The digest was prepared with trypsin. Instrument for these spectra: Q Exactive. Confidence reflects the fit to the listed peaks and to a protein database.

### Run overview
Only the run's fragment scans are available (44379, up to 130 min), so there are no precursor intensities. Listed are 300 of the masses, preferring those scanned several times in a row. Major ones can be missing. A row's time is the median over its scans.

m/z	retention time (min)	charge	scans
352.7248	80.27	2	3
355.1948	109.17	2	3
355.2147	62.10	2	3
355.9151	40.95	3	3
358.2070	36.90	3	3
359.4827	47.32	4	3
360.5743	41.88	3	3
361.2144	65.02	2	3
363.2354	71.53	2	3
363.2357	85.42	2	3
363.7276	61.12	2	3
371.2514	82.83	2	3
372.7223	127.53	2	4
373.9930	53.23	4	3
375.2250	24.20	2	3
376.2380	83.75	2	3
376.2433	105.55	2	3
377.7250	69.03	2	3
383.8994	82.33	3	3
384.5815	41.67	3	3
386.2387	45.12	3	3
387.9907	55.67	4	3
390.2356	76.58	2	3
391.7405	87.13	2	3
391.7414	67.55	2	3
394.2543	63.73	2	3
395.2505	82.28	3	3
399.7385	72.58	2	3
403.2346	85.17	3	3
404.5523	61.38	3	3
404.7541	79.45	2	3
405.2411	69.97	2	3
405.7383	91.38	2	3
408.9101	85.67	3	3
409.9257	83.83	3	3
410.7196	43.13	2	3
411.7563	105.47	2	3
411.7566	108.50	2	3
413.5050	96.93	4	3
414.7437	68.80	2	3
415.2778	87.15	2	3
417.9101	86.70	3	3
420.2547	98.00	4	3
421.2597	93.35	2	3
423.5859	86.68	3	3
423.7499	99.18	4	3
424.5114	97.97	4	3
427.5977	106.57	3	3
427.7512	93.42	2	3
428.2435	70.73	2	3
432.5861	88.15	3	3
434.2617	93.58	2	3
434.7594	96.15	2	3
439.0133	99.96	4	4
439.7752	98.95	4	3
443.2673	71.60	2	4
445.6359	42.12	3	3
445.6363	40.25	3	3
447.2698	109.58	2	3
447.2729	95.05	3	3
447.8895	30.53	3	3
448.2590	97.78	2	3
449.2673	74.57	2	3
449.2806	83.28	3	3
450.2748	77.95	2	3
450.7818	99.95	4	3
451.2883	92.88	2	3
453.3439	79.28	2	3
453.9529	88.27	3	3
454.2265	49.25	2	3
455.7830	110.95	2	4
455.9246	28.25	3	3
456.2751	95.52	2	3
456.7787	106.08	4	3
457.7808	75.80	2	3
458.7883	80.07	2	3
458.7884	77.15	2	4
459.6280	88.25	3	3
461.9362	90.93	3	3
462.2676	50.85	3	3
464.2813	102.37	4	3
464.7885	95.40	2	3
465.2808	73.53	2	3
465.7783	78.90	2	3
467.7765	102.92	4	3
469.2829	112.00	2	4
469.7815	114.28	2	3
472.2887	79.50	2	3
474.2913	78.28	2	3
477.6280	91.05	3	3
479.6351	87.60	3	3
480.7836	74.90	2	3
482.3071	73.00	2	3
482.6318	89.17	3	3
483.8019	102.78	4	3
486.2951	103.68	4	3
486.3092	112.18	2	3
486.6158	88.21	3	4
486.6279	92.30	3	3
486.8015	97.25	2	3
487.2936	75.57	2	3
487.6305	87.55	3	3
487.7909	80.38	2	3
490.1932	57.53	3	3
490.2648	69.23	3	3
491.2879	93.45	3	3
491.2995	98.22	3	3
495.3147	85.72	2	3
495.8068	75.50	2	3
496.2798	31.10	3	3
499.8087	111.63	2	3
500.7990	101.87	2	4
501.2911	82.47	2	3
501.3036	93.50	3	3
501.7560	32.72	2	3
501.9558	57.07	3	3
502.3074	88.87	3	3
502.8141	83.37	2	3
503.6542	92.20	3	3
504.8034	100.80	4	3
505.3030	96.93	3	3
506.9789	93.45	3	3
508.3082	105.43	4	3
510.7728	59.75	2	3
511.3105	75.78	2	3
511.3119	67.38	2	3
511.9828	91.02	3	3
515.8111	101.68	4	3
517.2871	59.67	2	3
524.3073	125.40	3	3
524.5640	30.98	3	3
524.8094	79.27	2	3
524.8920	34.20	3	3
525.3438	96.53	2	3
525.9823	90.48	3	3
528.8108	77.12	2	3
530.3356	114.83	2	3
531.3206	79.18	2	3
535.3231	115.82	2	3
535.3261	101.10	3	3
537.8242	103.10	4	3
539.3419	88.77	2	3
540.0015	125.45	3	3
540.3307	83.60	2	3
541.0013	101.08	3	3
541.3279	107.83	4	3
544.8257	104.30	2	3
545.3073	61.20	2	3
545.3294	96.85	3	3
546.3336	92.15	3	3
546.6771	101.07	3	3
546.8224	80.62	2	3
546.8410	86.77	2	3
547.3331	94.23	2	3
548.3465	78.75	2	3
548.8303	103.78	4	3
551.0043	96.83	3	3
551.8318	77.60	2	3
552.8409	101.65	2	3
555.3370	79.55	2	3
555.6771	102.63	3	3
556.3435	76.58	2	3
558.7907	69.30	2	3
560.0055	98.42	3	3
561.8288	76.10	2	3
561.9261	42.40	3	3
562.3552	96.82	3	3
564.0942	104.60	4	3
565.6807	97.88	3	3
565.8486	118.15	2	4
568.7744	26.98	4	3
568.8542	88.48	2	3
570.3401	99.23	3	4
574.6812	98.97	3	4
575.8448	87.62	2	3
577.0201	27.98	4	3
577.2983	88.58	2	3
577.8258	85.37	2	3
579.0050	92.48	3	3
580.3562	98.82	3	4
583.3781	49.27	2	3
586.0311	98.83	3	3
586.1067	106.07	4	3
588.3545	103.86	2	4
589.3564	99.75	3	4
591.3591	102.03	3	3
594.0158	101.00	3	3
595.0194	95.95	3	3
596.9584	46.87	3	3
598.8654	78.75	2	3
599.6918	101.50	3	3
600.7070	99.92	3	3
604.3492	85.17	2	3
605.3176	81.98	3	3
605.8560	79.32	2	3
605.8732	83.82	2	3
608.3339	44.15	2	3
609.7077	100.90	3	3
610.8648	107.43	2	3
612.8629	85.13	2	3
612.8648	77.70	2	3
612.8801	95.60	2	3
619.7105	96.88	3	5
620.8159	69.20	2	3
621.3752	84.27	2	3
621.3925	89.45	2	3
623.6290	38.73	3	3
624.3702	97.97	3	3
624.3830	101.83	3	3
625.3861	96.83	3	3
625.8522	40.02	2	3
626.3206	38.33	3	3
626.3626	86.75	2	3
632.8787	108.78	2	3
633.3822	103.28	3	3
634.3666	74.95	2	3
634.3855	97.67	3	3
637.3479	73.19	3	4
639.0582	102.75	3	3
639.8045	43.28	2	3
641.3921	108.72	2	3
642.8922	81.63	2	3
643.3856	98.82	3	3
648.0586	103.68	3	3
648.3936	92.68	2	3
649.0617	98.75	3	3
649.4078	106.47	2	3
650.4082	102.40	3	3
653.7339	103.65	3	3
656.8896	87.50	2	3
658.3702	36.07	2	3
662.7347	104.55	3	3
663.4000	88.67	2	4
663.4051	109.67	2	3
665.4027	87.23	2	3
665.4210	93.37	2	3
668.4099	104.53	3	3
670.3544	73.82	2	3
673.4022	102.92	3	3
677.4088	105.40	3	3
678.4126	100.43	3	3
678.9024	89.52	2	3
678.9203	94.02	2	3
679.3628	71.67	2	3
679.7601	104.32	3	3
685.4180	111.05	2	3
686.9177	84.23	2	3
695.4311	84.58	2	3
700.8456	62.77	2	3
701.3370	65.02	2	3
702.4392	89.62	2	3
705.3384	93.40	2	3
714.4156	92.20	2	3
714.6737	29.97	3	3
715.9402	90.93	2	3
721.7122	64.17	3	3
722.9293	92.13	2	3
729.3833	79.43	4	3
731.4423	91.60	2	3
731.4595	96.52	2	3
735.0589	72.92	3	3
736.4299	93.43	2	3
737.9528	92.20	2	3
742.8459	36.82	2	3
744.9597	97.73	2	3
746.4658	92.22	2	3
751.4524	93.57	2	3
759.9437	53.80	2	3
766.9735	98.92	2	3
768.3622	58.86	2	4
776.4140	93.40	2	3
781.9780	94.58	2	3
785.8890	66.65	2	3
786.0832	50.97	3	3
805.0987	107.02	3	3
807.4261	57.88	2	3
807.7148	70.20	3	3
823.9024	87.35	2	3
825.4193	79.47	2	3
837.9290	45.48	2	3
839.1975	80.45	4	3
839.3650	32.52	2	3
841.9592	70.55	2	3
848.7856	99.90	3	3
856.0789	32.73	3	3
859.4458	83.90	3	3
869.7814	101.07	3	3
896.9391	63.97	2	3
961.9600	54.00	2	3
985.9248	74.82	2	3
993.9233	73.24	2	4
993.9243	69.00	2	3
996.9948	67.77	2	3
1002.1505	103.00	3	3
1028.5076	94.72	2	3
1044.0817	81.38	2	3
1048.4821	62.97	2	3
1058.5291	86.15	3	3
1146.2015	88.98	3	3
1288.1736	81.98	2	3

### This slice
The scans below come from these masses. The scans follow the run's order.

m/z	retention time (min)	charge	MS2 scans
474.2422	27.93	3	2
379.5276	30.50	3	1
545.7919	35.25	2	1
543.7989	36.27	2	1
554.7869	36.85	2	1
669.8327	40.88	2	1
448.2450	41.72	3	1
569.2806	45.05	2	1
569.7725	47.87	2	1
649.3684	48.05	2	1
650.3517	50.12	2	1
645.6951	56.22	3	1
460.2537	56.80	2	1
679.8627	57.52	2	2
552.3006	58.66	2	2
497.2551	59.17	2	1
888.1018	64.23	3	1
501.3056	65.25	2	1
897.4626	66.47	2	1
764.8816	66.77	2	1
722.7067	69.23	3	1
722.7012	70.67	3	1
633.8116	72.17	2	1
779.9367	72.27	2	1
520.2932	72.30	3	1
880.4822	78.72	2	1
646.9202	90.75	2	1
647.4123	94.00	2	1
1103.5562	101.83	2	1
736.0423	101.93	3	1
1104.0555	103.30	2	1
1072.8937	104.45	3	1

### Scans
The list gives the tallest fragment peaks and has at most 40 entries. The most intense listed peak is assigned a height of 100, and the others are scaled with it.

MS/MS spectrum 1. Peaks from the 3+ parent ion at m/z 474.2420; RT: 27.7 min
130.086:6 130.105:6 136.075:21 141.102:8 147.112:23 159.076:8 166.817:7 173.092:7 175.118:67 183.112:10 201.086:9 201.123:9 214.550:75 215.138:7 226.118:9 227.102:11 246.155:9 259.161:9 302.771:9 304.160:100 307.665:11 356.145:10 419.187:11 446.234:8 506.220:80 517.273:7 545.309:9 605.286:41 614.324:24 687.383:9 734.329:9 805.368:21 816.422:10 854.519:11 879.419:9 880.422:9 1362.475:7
Peak annotations:
141.102 → b3-H2O^2+
173.092 → internal AE-CO
175.118 → y1
201.086 → internal AE
304.160 → y2
419.187 → y3
506.220 → y4
545.309 → b5
605.286 → y5
687.383 → b7
734.329 → y6
805.368 → y7
816.422 → b8
Shortlist: {"IKGM[Oxidation]VAAEVSDER": 0.99}

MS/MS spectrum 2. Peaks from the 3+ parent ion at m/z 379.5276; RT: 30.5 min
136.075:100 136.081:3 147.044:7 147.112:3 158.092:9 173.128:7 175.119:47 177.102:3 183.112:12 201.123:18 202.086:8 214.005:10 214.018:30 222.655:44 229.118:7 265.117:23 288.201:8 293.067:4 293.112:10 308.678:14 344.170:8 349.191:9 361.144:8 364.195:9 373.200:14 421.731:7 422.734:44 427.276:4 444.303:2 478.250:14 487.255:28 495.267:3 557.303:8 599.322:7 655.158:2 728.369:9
Peak annotations:
136.075 → Imm-Y
158.092 → y1-NH3
175.119 → y1
201.123 → internal EV-CO
222.655 → y3^2+
229.118 → internal EV
265.117 → a2
293.112 → b2
308.678 → y5^2+
364.195 → y6-H2O^2+
373.200 → y6^2+
422.734 → y7^2+
427.276 → y3-NH3
444.303 → y3
478.250 → y8-H2O^2+
487.255 → y8^2+
599.322 → y5-NH3
728.369 → y6-NH3
Shortlist: {"YEVEGDLRR": 0.99}

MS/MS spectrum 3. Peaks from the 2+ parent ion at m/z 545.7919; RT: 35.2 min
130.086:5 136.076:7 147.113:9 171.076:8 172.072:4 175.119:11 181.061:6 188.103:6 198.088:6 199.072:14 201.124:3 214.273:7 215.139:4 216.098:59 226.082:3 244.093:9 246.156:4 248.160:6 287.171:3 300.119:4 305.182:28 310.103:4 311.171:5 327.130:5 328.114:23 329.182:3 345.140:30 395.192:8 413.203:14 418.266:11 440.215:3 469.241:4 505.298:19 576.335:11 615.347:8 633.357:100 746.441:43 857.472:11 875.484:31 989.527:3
Peak annotations:
130.086 → y1-NH3
147.113 → y1
188.103 → a2
198.088 → b2-H2O
199.072 → b2-NH3
201.124 → internal SI
216.098 → b2
226.082 → internal NE-H2O
244.093 → internal NE
248.160 → y2
287.171 → y3-H2O
305.182 → y3
327.130 → b3-H2O
328.114 → b3-NH3
329.182 → internal LGAS
345.140 → b3
418.266 → y4
440.215 → b4-H2O
505.298 → y5
576.335 → y6
615.347 → y7-H2O
633.357 → y7
746.441 → y8
857.472 → y9-H2O
875.484 → y9
989.527 → y10
Shortlist: {"TNELGASIGTK": 0.99}

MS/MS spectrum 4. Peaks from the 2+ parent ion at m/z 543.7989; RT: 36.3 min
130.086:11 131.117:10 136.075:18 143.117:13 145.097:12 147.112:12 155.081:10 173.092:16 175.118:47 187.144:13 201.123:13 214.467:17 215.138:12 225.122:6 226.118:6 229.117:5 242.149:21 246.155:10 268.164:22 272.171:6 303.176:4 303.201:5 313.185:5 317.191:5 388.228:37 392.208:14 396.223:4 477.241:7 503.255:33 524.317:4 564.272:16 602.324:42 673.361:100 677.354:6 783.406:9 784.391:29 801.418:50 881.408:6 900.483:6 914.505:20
Peak annotations:
145.097 → a2
155.081 → b2-H2O
173.092 → b2
175.118 → y1
187.144 → internal TL-CO
215.138 → internal TL
242.149 → internal LQ
246.155 → y2
268.164 → b3-H2O
313.185 → internal LQA
317.191 → y3
388.228 → y4
392.208 → y8-H2O^2+
396.223 → b4-H2O
503.255 → y5
602.324 → y6
673.361 → y7
783.406 → y8-H2O
784.391 → y8-NH3
801.418 → y8
914.505 → y9
Shortlist: {"ATLQAVDAAAR": 0.99}

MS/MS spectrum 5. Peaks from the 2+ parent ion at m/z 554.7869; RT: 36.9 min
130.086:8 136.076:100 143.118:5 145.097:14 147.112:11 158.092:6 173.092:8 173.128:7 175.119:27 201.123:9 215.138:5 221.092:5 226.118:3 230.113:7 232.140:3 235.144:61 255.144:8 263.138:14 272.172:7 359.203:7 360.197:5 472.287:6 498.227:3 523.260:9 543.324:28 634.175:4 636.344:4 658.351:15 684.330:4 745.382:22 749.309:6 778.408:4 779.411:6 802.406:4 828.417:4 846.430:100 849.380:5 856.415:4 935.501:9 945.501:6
Peak annotations:
136.076 → Imm-Y
158.092 → y1-NH3
173.128 → internal VT-CO
175.119 → y1
201.123 → internal VT
235.144 → a2
255.144 → y2-NH3
263.138 → b2
272.172 → y2
359.203 → y3
472.287 → y4
543.324 → y5
658.351 → y6
745.382 → y7
828.417 → y8-H2O
846.430 → y8
945.501 → y9
Shortlist: {"YVTSDALSPR": 0.99}

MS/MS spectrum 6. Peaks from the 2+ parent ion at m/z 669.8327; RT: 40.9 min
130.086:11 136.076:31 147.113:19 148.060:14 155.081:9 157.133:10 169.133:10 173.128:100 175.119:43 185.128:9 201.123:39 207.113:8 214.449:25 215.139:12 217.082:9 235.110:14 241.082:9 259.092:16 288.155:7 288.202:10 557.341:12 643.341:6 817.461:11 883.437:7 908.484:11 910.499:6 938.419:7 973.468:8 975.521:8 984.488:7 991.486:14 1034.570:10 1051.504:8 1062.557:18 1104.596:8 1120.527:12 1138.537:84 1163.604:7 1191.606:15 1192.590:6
Peak annotations:
136.076 → Imm-Y
148.060 → y1
173.128 → a2
201.123 → b2
217.082 → internal SE
259.092 → y2-H2O
288.155 → b3
557.341 → b5
817.461 → b7
938.419 → y8
975.521 → b9
1051.504 → y9
1062.557 → b10
1120.527 → y10-H2O
1138.537 → y10
1163.604 → a11
1191.606 → b11
Shortlist: {"TVSIRPYTGSEE": 0.99}

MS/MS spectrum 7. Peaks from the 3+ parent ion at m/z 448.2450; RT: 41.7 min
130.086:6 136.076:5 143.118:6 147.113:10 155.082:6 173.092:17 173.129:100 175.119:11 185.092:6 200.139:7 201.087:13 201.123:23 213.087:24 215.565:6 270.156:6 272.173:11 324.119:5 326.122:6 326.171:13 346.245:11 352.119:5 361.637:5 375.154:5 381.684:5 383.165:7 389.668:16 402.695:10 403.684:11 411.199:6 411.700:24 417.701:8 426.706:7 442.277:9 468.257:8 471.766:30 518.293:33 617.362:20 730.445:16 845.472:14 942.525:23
Peak annotations:
130.086 → y1-NH3
147.113 → y1
173.092 → internal AE-CO
173.129 → a2
185.092 → internal PD-CO
200.139 → internal AK
201.087 → internal AE
201.123 → b2
213.087 → internal PD
326.171 → internal PDL
346.245 → y3
471.766 → y9^2+
518.293 → y5
617.362 → y6
730.445 → y7
845.472 → y8
942.525 → y9
Shortlist: {"SLAEPDLVGDAKK": 0.99}

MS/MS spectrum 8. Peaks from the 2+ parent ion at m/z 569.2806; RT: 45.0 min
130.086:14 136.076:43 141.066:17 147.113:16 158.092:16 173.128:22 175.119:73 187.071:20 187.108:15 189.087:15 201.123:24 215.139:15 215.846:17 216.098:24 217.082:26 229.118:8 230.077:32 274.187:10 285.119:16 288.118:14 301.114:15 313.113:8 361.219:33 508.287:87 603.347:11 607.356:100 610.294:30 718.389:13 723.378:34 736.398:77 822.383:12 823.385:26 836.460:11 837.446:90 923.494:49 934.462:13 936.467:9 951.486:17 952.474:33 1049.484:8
Peak annotations:
158.092 → y1-NH3
175.119 → y1
187.071 → b2
187.108 → internal SV
201.123 → internal EV-CO
216.098 → internal NT
229.118 → internal EV
230.077 → internal N[Deamidated]N
274.187 → y2
301.114 → b3
361.219 → y3
508.287 → y4
607.356 → y5
718.389 → y6-H2O
736.398 → y6
837.446 → y7
934.462 → y8-NH3
951.486 → y8
1049.484 → y9-NH3
Shortlist: {"AN[Deamidated]NTEVFSVR": 0.95}

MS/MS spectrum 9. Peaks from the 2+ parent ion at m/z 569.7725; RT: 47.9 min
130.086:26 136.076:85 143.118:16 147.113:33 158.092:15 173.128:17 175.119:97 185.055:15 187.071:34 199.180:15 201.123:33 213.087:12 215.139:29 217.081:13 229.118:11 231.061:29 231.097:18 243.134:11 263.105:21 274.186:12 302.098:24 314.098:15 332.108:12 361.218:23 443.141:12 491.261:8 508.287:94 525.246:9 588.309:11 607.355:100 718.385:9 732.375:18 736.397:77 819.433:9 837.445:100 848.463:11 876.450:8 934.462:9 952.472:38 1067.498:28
Against scan 8, the neutral mass is about 0.98 Da heavier. Recurring here: that scan's b2, y1, y2, y3, y4, y5, y6 and y7. Moved by the same mass: that scan's b3 to 302.098, y8 to 952.472.
Peak annotations:
158.092 → y1-NH3
175.119 → y1
187.071 → b2
201.123 → internal EV-CO
213.087 → internal TE-H2O
217.081 → internal N[Deamidated]T
229.118 → internal EV
231.061 → internal N[Deamidated]N[Deamidated]
231.097 → internal TE
274.186 → y2
302.098 → b3
314.098 → internal N[Deamidated]N[Deamidated]T-H2O
332.108 → internal N[Deamidated]N[Deamidated]T
361.218 → y3
491.261 → y4-NH3
508.287 → y4
525.246 → y9-H2O^2+
607.355 → y5
718.385 → y6-H2O
736.397 → y6
819.433 → y7-H2O
837.445 → y7
934.462 → y8-H2O
952.472 → y8
1067.498 → y9
Shortlist: {"AN[Deamidated]N[Deamidated]TEVFSVR": 0.99}

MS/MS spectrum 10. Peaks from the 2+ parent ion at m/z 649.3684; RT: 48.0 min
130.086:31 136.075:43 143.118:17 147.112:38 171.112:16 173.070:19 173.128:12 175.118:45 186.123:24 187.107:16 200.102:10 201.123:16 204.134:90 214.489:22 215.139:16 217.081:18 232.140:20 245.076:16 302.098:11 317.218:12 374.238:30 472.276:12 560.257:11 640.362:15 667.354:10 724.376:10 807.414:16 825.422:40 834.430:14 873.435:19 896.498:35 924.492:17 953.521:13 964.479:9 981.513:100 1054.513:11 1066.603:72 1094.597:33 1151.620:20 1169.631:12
Peak annotations:
130.086 → y1-NH3
136.075 → Imm-Y
143.118 → internal GI-CO
147.112 → y1
171.112 → internal GI
173.128 → internal TV-CO
186.123 → y2-H2O
187.107 → y2-NH3
201.123 → internal TV
204.134 → y2
317.218 → y3
374.238 → y4
640.362 → prec-H2O^2+
667.354 → b5
724.376 → b6
807.414 → b7-H2O
825.422 → b7
896.498 → a8
924.492 → b8
953.521 → a9
964.479 → b9-NH3
981.513 → b9
1066.603 → a10
1094.597 → b10
1151.620 → b11
Shortlist: {"RTFVYGTVGIGK": 0.99}

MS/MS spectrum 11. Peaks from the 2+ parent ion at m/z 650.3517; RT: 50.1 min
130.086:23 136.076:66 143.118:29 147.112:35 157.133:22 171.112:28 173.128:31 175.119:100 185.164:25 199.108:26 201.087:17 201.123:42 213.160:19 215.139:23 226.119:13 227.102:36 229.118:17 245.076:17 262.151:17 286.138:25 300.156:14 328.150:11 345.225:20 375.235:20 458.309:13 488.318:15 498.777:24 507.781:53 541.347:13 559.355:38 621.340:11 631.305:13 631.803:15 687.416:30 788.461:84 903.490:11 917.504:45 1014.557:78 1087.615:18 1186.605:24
Peak annotations:
143.118 → a2
171.112 → b2
173.128 → internal LS-CO
175.119 → y1
199.108 → internal PE-CO
201.123 → internal LS
227.102 → internal PE
262.151 → y2
286.138 → b3
328.150 → internal PET
375.235 → y3
488.318 → y4
498.777 → y9-H2O^2+
507.781 → y9^2+
541.347 → y5-H2O
559.355 → y5
687.416 → y6
788.461 → y7
917.504 → y8
1014.557 → y9
1186.605 → y11
Shortlist: {"LGDPETQAILSR": 0.99}

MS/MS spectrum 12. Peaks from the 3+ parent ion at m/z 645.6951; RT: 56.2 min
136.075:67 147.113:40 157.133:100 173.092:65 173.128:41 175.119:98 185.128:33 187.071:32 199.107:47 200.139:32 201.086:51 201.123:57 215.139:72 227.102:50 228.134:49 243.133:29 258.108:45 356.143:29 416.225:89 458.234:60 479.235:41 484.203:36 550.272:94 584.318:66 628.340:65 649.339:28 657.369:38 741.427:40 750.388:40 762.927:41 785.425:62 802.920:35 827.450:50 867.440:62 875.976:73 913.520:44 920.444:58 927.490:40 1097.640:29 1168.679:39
Peak annotations:
157.133 → a2
175.119 → y1
185.128 → b2
228.134 → internal VAG
356.143 → internal PEE
416.225 → y4
484.203 → internal PEEQ
584.318 → y16^3+
657.369 → y6
762.927 → y14^2+
785.425 → y7
827.450 → y15^2+
875.976 → y16^2+
1097.640 → y10
1168.679 → y11
Shortlist: {"ALPEEQVAGLK[Methyl]QQIPSGR": 0.45}

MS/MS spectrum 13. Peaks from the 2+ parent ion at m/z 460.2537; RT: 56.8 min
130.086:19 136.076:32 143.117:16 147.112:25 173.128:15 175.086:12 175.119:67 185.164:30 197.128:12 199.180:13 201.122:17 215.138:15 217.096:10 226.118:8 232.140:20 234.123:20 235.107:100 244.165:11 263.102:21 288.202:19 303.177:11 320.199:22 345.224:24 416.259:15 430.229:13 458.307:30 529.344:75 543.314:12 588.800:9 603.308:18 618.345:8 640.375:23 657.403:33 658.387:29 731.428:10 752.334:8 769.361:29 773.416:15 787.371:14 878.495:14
Peak annotations:
175.119 → y1
232.140 → y2
235.107 → a2
263.102 → b2
345.224 → y3
458.307 → y4
529.344 → y5
640.375 → y6-NH3
657.403 → y6
Shortlist: {"DFQAIIGR": 0.99}

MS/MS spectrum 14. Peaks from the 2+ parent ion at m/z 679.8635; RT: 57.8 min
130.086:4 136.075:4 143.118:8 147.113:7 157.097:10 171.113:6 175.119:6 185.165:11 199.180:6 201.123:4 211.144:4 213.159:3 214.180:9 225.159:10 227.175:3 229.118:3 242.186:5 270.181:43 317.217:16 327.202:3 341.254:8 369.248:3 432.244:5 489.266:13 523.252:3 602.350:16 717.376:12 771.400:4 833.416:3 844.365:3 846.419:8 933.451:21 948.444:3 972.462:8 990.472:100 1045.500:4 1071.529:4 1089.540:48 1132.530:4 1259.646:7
Peak annotations:
130.086 → y1-NH3
143.118 → internal GI-CO
147.113 → y1
157.097 → b2
171.113 → internal GI
185.165 → internal IV-CO
201.123 → internal DL-CO
213.159 → internal IV
229.118 → internal DL
242.186 → a3
270.181 → b3
317.217 → y3
327.202 → internal GIVG
341.254 → a4
369.248 → b4
432.244 → y4
489.266 → y5
602.350 → y6
717.376 → y7
846.419 → y8
933.451 → y9
972.462 → y10-H2O
990.472 → y10
1071.529 → y11-H2O
1089.540 → y11
1259.646 → y13
Shortlist: {"VGIVGSEDLGN[Deamidated]GLK": 0.99}

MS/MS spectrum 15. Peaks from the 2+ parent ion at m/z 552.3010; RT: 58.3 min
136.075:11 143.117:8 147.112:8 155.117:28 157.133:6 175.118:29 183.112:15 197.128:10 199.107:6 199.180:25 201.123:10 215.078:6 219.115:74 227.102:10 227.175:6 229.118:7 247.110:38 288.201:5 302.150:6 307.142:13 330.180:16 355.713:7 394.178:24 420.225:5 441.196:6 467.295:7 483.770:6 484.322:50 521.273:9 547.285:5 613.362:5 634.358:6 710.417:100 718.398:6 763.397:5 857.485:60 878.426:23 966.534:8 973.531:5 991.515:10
Peak annotations:
175.118 → y1
183.112 → b2-CH4SO
197.128 → internal PV
199.107 → internal PE-CO
219.115 → a2
227.102 → internal PE
247.110 → b2
288.201 → y2
330.180 → b3-CH4SO
355.713 → y6^2+
394.178 → b3
467.295 → y4-NH3
484.322 → y4
613.362 → y5
710.417 → y6
857.485 → y7
Shortlist: {"M[Oxidation]VFPEPVIR": 0.99}

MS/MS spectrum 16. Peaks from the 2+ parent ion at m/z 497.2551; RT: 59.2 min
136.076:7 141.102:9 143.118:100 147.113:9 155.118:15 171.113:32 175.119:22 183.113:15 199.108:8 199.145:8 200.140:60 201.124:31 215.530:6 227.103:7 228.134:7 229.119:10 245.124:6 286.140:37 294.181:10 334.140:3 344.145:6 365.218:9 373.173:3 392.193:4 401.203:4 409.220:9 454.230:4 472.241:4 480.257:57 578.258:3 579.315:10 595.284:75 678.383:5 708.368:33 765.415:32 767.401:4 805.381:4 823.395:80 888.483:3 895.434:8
Peak annotations:
143.118 → a2
171.113 → b2
175.119 → y1
201.124 → internal LD-CO
229.119 → internal LD
245.124 → y2-NH3
286.140 → b3
334.140 → internal DAF
344.145 → internal DID
392.193 → y3-NH3
409.220 → y3
480.257 → y4
578.258 → y5-NH3
595.284 → y5
708.368 → y6
805.381 → y7-H2O
823.395 → y7
Shortlist: {"GLDIDAFSR": 0.99}

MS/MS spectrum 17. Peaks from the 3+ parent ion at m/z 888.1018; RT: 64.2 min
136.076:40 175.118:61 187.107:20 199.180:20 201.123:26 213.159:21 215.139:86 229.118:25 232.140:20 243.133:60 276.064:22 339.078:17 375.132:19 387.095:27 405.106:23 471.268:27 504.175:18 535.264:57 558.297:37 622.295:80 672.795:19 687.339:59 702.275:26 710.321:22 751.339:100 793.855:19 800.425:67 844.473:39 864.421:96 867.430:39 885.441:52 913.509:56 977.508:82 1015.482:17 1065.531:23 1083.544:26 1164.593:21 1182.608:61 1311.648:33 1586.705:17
Peak annotations:
175.118 → y1
201.123 → internal TV
213.159 → internal VL
215.139 → a2
229.118 → internal ID
232.140 → y2
243.133 → b2
276.064 → internal C[Carbamidomethyl]D
375.132 → internal C[Carbamidomethyl]DV
387.095 → internal EC[Carbamidomethyl]D-H2O
405.106 → internal EC[Carbamidomethyl]D
471.268 → y5-CH4SO
504.175 → internal VEC[Carbamidomethyl]D
535.264 → y5
558.297 → y6-CH4SO
622.295 → y6
687.339 → y7-CH4SO
702.275 → internal PTVEC[Carbamidomethyl]D
751.339 → y7
793.855 → b14^2+
800.425 → y8-CH4SO
864.421 → y8
867.430 → b8-H2O
885.441 → b8
913.509 → y9-CH4SO
977.508 → y9
1065.531 → b10-H2O
1083.544 → b10
1164.593 → b11-H2O
1182.608 → b11
1311.648 → b12
1586.705 → b14
Shortlist: {"EIIDSRGNPTVEC[Carbamidomethyl]DVLLESGVM[Oxidation]GR": 0.80, "EILDSRGNPTVEC[Carbamidomethyl]DVLLESGVM[Oxidation]GR": 0.15}

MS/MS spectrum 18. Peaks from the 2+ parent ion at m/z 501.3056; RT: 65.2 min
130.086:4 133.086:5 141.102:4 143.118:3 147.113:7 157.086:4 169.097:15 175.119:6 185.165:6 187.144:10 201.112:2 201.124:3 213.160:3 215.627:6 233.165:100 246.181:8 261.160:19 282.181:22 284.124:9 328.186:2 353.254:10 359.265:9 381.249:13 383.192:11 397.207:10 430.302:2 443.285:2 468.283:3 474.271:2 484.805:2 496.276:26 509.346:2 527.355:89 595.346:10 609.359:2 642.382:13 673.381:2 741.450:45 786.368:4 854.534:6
Peak annotations:
130.086 → y1-NH3
141.102 → internal PA-CO
147.113 → y1
169.097 → internal PA
185.165 → internal IV-CO
213.160 → internal IV
233.165 → a2
246.181 → y2
261.160 → b2
282.181 → internal PAL
284.124 → internal DPA
328.186 → internal IVD
359.265 → y3
381.249 → internal PALV
383.192 → internal VDPA
397.207 → internal DPAL
430.302 → y4
527.355 → y5
642.382 → y6
741.450 → y7
854.534 → y8
Shortlist: {"FIVDPALVK": 0.99}

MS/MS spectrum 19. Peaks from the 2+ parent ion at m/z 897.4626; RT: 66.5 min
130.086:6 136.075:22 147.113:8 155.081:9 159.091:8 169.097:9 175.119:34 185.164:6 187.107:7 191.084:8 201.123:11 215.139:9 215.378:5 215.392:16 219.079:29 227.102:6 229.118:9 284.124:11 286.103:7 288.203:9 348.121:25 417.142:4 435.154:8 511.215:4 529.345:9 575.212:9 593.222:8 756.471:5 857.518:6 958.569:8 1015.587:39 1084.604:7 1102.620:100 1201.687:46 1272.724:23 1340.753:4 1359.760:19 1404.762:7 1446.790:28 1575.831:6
Peak annotations:
155.081 → b2-CH4SO
169.097 → internal VS-H2O
175.119 → y1
187.107 → internal VS
191.084 → a2
219.079 → b2
284.124 → b3-CH4SO
288.203 → y2
348.121 → b3
417.142 → b4-H2O
435.154 → b4
529.345 → y5
575.212 → b6-H2O
593.222 → b6
756.471 → y7
857.518 → y8
958.569 → y9
1015.587 → y10
1084.604 → y11-H2O
1102.620 → y11
1201.687 → y12
1272.724 → y13
1359.760 → y14
1446.790 → y15
1575.831 → y16
Shortlist: {"M[Oxidation]AESSAVSGTTNLGALLR": 0.99}

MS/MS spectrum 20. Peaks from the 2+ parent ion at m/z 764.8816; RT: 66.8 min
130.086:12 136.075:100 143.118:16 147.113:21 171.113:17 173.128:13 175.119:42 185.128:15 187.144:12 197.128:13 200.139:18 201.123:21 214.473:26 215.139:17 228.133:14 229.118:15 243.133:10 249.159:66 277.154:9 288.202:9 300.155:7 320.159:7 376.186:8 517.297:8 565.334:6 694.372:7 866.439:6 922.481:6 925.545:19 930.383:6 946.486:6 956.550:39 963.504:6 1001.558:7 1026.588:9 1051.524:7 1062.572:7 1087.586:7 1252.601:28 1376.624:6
Peak annotations:
130.086 → y1-NH3
136.075 → Imm-Y
143.118 → internal IG-CO
147.113 → y1
171.113 → internal IG
185.128 → internal LA
200.139 → y2-H2O
201.123 → y2-NH3
215.139 → internal LE-CO
228.133 → internal IGG
229.118 → internal DL
243.133 → internal LE
249.159 → a2
277.154 → b2
565.334 → y5
694.372 → y6
922.481 → y8
1051.524 → y9
1252.601 → y12
Shortlist: {"YIGGSEDLEAYLAK": 0.90}

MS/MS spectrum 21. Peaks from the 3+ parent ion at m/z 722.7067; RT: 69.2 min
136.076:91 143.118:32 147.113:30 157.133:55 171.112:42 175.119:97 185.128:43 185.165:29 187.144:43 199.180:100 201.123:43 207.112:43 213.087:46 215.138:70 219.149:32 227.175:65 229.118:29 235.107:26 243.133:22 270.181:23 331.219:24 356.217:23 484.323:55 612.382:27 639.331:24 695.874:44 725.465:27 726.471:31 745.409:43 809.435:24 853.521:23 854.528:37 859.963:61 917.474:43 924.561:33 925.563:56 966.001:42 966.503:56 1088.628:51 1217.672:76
Peak annotations:
136.076 → Imm-Y
175.119 → y1
207.112 → a2
235.107 → b2
331.219 → y2
639.331 → y10^2+
695.874 → y11^2+
745.409 → y12^2+
809.435 → y13^2+
859.963 → y14^2+
917.474 → y15^2+
966.001 → y16^2+
966.503 → y16^2+ isotope
Shortlist: {"FSPDTQVLLQAEYLNDRR isolated at M+1": 0.99}

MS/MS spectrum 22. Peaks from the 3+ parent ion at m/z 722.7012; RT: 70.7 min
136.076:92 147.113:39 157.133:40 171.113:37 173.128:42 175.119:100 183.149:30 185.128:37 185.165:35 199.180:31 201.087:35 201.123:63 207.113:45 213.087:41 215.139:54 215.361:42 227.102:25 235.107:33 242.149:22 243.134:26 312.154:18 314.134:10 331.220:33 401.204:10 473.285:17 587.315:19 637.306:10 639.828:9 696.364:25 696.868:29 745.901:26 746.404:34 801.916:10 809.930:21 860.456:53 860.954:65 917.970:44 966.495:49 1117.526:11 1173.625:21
Peak annotations:
136.076 → Imm-Y
175.119 → y1
207.113 → a2
235.107 → b2
314.134 → internal PDT
331.220 → y2
639.828 → y10^2+
696.364 → y11^2+
696.868 → y11^2+ isotope
745.901 → y12^2+
746.404 → y12^2+ isotope
809.930 → y13^2+
860.456 → y14^2+
860.954 → y14^2+ isotope
917.970 → y15^2+
966.495 → y16^2+
Shortlist: {"FSPDTQVLLQ[Deamidated]AEYLNDRR": 0.50, "FSPDTQVLLQAEYLN[Deamidated]DRR": 0.40}

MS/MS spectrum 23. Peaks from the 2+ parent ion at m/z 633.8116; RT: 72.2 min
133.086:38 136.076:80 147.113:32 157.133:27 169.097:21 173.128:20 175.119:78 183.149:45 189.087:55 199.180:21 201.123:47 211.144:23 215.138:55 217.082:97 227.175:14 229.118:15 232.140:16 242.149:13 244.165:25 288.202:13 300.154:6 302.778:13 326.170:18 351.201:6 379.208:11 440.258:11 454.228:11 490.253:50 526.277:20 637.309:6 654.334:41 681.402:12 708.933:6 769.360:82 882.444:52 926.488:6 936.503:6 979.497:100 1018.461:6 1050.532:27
Peak annotations:
169.097 → internal AP
175.119 → y1
183.149 → internal PL-CO
189.087 → a2
201.123 → internal LD-CO
211.144 → internal PL
217.082 → b2
229.118 → internal LD
232.140 → y2
326.170 → internal PLD
379.208 → y3
454.228 → internal PLDQ
490.253 → y8^2+
526.277 → y4
637.309 → y5-NH3
654.334 → y5
769.360 → y6
882.444 → y7
979.497 → y8
1050.532 → y9
Shortlist: {"SEAPLDQFFGR": 0.99}

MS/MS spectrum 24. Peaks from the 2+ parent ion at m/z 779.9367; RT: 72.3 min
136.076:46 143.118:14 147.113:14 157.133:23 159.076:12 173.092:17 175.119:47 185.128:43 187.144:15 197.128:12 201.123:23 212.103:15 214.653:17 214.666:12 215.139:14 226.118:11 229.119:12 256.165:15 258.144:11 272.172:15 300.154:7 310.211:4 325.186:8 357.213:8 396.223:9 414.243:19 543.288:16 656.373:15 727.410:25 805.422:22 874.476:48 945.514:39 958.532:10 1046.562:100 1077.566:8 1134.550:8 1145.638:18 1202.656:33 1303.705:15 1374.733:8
Peak annotations:
157.133 → a2
159.076 → internal TG
173.092 → internal AT
175.119 → y1
185.128 → b2
201.123 → internal VT
256.165 → b3
258.144 → internal TGV
272.172 → y2
357.213 → b4
396.223 → b5-H2O
543.288 → y5
656.373 → y6
727.410 → y7
874.476 → y8
945.514 → y9
1046.562 → y10
1202.656 → y12
1303.705 → y13
1374.733 → y14
Shortlist: {"LAATGVTAFALEAAPR": 0.99}

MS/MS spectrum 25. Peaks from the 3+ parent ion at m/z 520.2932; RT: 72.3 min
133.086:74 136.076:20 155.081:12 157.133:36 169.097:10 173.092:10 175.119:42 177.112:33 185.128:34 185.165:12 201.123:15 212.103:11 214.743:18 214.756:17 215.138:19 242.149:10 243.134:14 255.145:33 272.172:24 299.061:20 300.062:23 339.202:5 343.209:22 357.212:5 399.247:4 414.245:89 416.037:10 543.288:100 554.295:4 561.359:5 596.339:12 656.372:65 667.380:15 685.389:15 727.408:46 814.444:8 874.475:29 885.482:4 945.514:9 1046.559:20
The same neutral mass as scan 24, at another charge and at about the same time. Shared peaks include scan 24's y1, y2, y5, y6, y7, y8, y9 and y10.
Peak annotations:
155.081 → internal AT-H2O
157.133 → a2
169.097 → internal AP
173.092 → internal AT
175.119 → y1
185.128 → b2
201.123 → internal VT
215.138 → internal LE-CO
243.134 → internal LE
255.145 → y2-NH3
272.172 → y2
339.202 → b4-H2O
343.209 → y3
357.212 → b4
414.245 → y4
543.288 → y5
596.339 → b7-H2O
656.372 → y6
667.380 → b8-H2O
685.389 → b8
727.408 → y7
814.444 → b9-H2O
874.475 → y8
885.482 → b10-H2O
945.514 → y9
1046.559 → y10
Shortlist: {"LAATGVTAFALEAAPR": 0.99}

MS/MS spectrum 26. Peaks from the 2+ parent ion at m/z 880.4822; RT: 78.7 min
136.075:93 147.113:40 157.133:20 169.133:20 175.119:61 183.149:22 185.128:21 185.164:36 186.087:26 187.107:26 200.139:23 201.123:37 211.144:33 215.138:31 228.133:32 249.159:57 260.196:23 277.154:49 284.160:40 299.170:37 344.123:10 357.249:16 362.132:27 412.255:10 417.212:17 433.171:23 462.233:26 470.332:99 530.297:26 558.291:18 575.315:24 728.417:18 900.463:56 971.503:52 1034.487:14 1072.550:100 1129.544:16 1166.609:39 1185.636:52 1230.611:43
Peak annotations: none made
Shortlist: unassigned

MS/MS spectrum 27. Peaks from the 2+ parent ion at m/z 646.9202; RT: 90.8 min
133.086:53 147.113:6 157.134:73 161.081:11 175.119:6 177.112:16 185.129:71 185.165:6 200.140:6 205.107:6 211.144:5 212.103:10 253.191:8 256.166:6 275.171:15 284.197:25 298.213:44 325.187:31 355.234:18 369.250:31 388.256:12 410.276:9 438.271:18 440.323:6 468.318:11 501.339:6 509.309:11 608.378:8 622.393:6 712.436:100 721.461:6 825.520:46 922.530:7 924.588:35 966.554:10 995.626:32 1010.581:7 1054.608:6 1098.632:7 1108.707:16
Peak annotations:
147.113 → y1
157.134 → a2
185.129 → b2
211.144 → internal LP
212.103 → internal PN
275.171 → y3
284.197 → internal LAV
298.213 → b3
325.187 → internal LPN
355.234 → internal LIAG
369.250 → b4
388.256 → y4
438.271 → internal LPNL
440.323 → a5
468.318 → b5
501.339 → y5
509.309 → internal PNLIA
712.436 → y7
825.520 → y8
924.588 → y9
995.626 → y10
1108.707 → y11
Shortlist: {"AILAVLPNLIAGK": 0.99}

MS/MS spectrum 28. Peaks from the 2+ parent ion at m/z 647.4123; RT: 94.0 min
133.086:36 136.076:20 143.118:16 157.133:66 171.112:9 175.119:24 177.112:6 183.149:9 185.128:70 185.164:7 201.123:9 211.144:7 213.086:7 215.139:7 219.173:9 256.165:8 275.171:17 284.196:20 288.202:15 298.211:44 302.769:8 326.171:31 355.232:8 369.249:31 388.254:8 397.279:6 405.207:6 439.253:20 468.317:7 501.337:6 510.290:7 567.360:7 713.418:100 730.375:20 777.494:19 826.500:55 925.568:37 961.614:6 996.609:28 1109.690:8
Against scan 27, the neutral mass is about 0.98 Da heavier. Shared peaks include scan 27's b2, b3, b4, b5, y3, y4 and y5. Moved by the same mass: that scan's y7 to 713.418, y8 to 826.500, y9 to 925.568, y10 to 996.609, y11 to 1109.690.
Peak annotations:
143.118 → internal AV-CO
157.133 → a2
171.112 → internal AV
183.149 → internal LP-CO
185.128 → b2
211.144 → internal LP
213.086 → internal PN[Deamidated]
275.171 → y3
284.196 → internal LAV
298.211 → b3
326.171 → internal LPN[Deamidated]
355.232 → internal LIAG
369.249 → b4
388.254 → y4
397.279 → internal ILAV
439.253 → internal LPN[Deamidated]L
468.317 → b5
501.337 → y5
510.290 → internal PN[Deamidated]LIA
713.418 → y7
826.500 → y8
925.568 → y9
996.609 → y10
1109.690 → y11
Shortlist: {"AILAVLPN[Deamidated]LIAGK": 0.98}

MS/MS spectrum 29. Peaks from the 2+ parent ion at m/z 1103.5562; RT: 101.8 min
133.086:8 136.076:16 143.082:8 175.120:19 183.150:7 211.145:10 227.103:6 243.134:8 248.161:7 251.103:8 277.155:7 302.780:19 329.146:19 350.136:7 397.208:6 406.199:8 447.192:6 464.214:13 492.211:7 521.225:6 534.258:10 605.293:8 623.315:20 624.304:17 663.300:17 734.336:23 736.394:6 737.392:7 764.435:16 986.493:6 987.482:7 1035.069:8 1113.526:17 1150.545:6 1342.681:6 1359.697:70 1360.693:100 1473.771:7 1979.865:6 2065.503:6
Peak annotations:
136.076 → Imm-Y
143.082 → b2
248.161 → y2
329.146 → b4
350.136 → internal ADY
406.199 → internal YLE
464.214 → a5
492.211 → b5
521.225 → internal DYLE
605.293 → b6
623.315 → y6
624.304 → internal PLYSY
734.336 → b7
736.394 → y7
737.392 → internal PLYSYL
986.493 → y9
1342.681 → y12-NH3
1359.697 → y12
1360.693 → y12 isotope
Shortlist: {"AAADYLEIPLYSYLGGFNTK": 0.99}

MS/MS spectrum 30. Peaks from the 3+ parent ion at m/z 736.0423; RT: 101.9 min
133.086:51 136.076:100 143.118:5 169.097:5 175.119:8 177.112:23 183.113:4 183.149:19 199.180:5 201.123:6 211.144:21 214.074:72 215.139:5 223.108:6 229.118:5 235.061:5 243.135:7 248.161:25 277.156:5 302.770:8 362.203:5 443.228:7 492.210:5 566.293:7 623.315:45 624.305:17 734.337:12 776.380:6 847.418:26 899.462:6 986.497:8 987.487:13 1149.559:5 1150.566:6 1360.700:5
The same neutral mass as scan 29, in a different charge state and at about the same time. Shared peaks include that scan's b5, b7, y2, y6 and y9.
Peak annotations:
136.076 → Imm-Y
183.149 → internal IP-CO
211.144 → internal IP
215.139 → internal LE-CO
243.135 → internal LE
248.161 → y2
277.156 → internal YL
362.203 → y3
492.210 → b5
566.293 → y5
623.315 → y6
624.305 → internal PLYSY
734.337 → b7
847.418 → b8
899.462 → y8
986.497 → y9
1149.559 → y10
1150.566 → y10 isotope
Shortlist: {"AAADYLEIPLYSYLGGFNTK": 0.99}

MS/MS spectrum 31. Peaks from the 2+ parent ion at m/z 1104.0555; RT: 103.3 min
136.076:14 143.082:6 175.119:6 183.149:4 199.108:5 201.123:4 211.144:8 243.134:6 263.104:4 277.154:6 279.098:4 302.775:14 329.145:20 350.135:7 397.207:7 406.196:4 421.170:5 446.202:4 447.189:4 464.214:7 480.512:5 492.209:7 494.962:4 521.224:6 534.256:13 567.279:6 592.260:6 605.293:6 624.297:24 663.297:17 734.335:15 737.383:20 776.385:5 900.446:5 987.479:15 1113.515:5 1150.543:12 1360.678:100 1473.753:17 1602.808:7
Relative to scan 30, the neutral mass is about 0.99 Da heavier. The peaks in common include that scan's b5 and b7. Shifted by that mass: scan 30's y5 to 567.279, y6 to 624.297, y8 to 900.446, y9 to 987.479, y10 to 1150.543.
Peak annotations:
136.076 → Imm-Y
143.082 → b2
183.149 → internal IP-CO
211.144 → internal IP
243.134 → internal LE
263.104 → internal FN[Deamidated]
277.154 → internal YL
279.098 → internal DY
329.145 → b4
350.135 → internal ADY
406.196 → internal YLE
421.170 → internal AADY
464.214 → a5
492.209 → b5
521.224 → internal DYLE
567.279 → y5
605.293 → b6
624.297 → y6
734.335 → b7
737.383 → y7
900.446 → y8
987.479 → y9
1150.543 → y10
1360.678 → y12
1473.753 → y13
1602.808 → y14
Shortlist: {"AAADYLEIPLYSYLGGFN[Deamidated]TK": 0.80}

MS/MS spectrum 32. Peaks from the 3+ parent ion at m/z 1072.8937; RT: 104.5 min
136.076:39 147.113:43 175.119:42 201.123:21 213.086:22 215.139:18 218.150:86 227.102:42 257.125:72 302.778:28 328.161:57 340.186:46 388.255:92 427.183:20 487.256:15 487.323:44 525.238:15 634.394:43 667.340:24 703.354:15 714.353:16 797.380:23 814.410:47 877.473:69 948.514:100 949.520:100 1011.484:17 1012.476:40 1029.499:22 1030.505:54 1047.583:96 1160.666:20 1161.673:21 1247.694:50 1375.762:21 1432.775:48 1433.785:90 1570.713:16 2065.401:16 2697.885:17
Peak annotations:
147.113 → y1
201.123 → y2-NH3
213.086 → internal PD
218.150 → y2
227.102 → internal PE
257.125 → b3
328.161 → b4
340.186 → internal PEL
388.255 → y4
427.183 → internal PDVD
487.256 → internal PELF
487.323 → y5
634.394 → y6
667.340 → b7
797.380 → b8-NH3
814.410 → b8
877.473 → y8
948.514 → y9
949.520 → y9 isotope
1011.484 → b10-H2O
1012.476 → b10-NH3
1029.499 → b10
1030.505 → b10 isotope
1047.583 → y10
1160.666 → y11
1161.673 → y11 isotope
1247.694 → y12
1375.762 → y14
1432.775 → y15
1433.785 → y15 isotope
Shortlist: {"AANAPELFSQPDVDGGLVGGASLVANEFVGIAK isolated at M+3": 0.99}

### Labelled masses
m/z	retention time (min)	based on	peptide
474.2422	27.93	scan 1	IKGM[Oxidation]VAAEVSDER
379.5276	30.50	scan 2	YEVEGDLRR
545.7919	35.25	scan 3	TNELGASIGTK
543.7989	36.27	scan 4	ATLQAVDAAAR
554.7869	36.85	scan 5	YVTSDALSPR
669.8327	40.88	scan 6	TVSIRPYTGSEE
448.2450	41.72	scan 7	SLAEPDLVGDAKK
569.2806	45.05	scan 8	AN[Deamidated]NTEVFSVR
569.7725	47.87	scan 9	AN[Deamidated]N[Deamidated]TEVFSVR
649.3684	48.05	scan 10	RTFVYGTVGIGK
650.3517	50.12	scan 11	LGDPETQAILSR
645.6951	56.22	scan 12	ALPEEQVAGLK[Methyl]QQIPSGR (only a guess)
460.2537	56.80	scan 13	DFQAIIGR
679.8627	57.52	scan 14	VGIVGSEDLGN[Deamidated]GLK
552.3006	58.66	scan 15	M[Oxidation]VFPEPVIR
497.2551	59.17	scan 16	GLDIDAFSR
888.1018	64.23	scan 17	EIIDSRGNPTVEC[Carbamidomethyl]DVLLESGVM[Oxidation]GR (I or L uncertain)
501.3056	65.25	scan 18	FIVDPALVK
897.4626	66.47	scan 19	M[Oxidation]AESSAVSGTTNLGALLR
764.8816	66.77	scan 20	YIGGSEDLEAYLAK
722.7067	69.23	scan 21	FSPDTQVLLQAEYLNDRR isolated at M+1
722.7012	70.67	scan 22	FSPDTQVLLQ[Deamidated]AEYLNDRR (site uncertain)
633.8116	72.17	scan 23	SEAPLDQFFGR
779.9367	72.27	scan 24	LAATGVTAFALEAAPR
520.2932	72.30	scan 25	LAATGVTAFALEAAPR
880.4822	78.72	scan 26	no label
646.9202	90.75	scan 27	AILAVLPNLIAGK
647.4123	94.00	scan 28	AILAVLPN[Deamidated]LIAGK
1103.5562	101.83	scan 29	AAADYLEIPLYSYLGGFNTK
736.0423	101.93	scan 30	AAADYLEIPLYSYLGGFNTK
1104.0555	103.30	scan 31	AAADYLEIPLYSYLGGFN[Deamidated]TK (uncertain)
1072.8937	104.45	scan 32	AANAPELFSQPDVDGGLVGGASLVANEFVGIAK isolated at M+3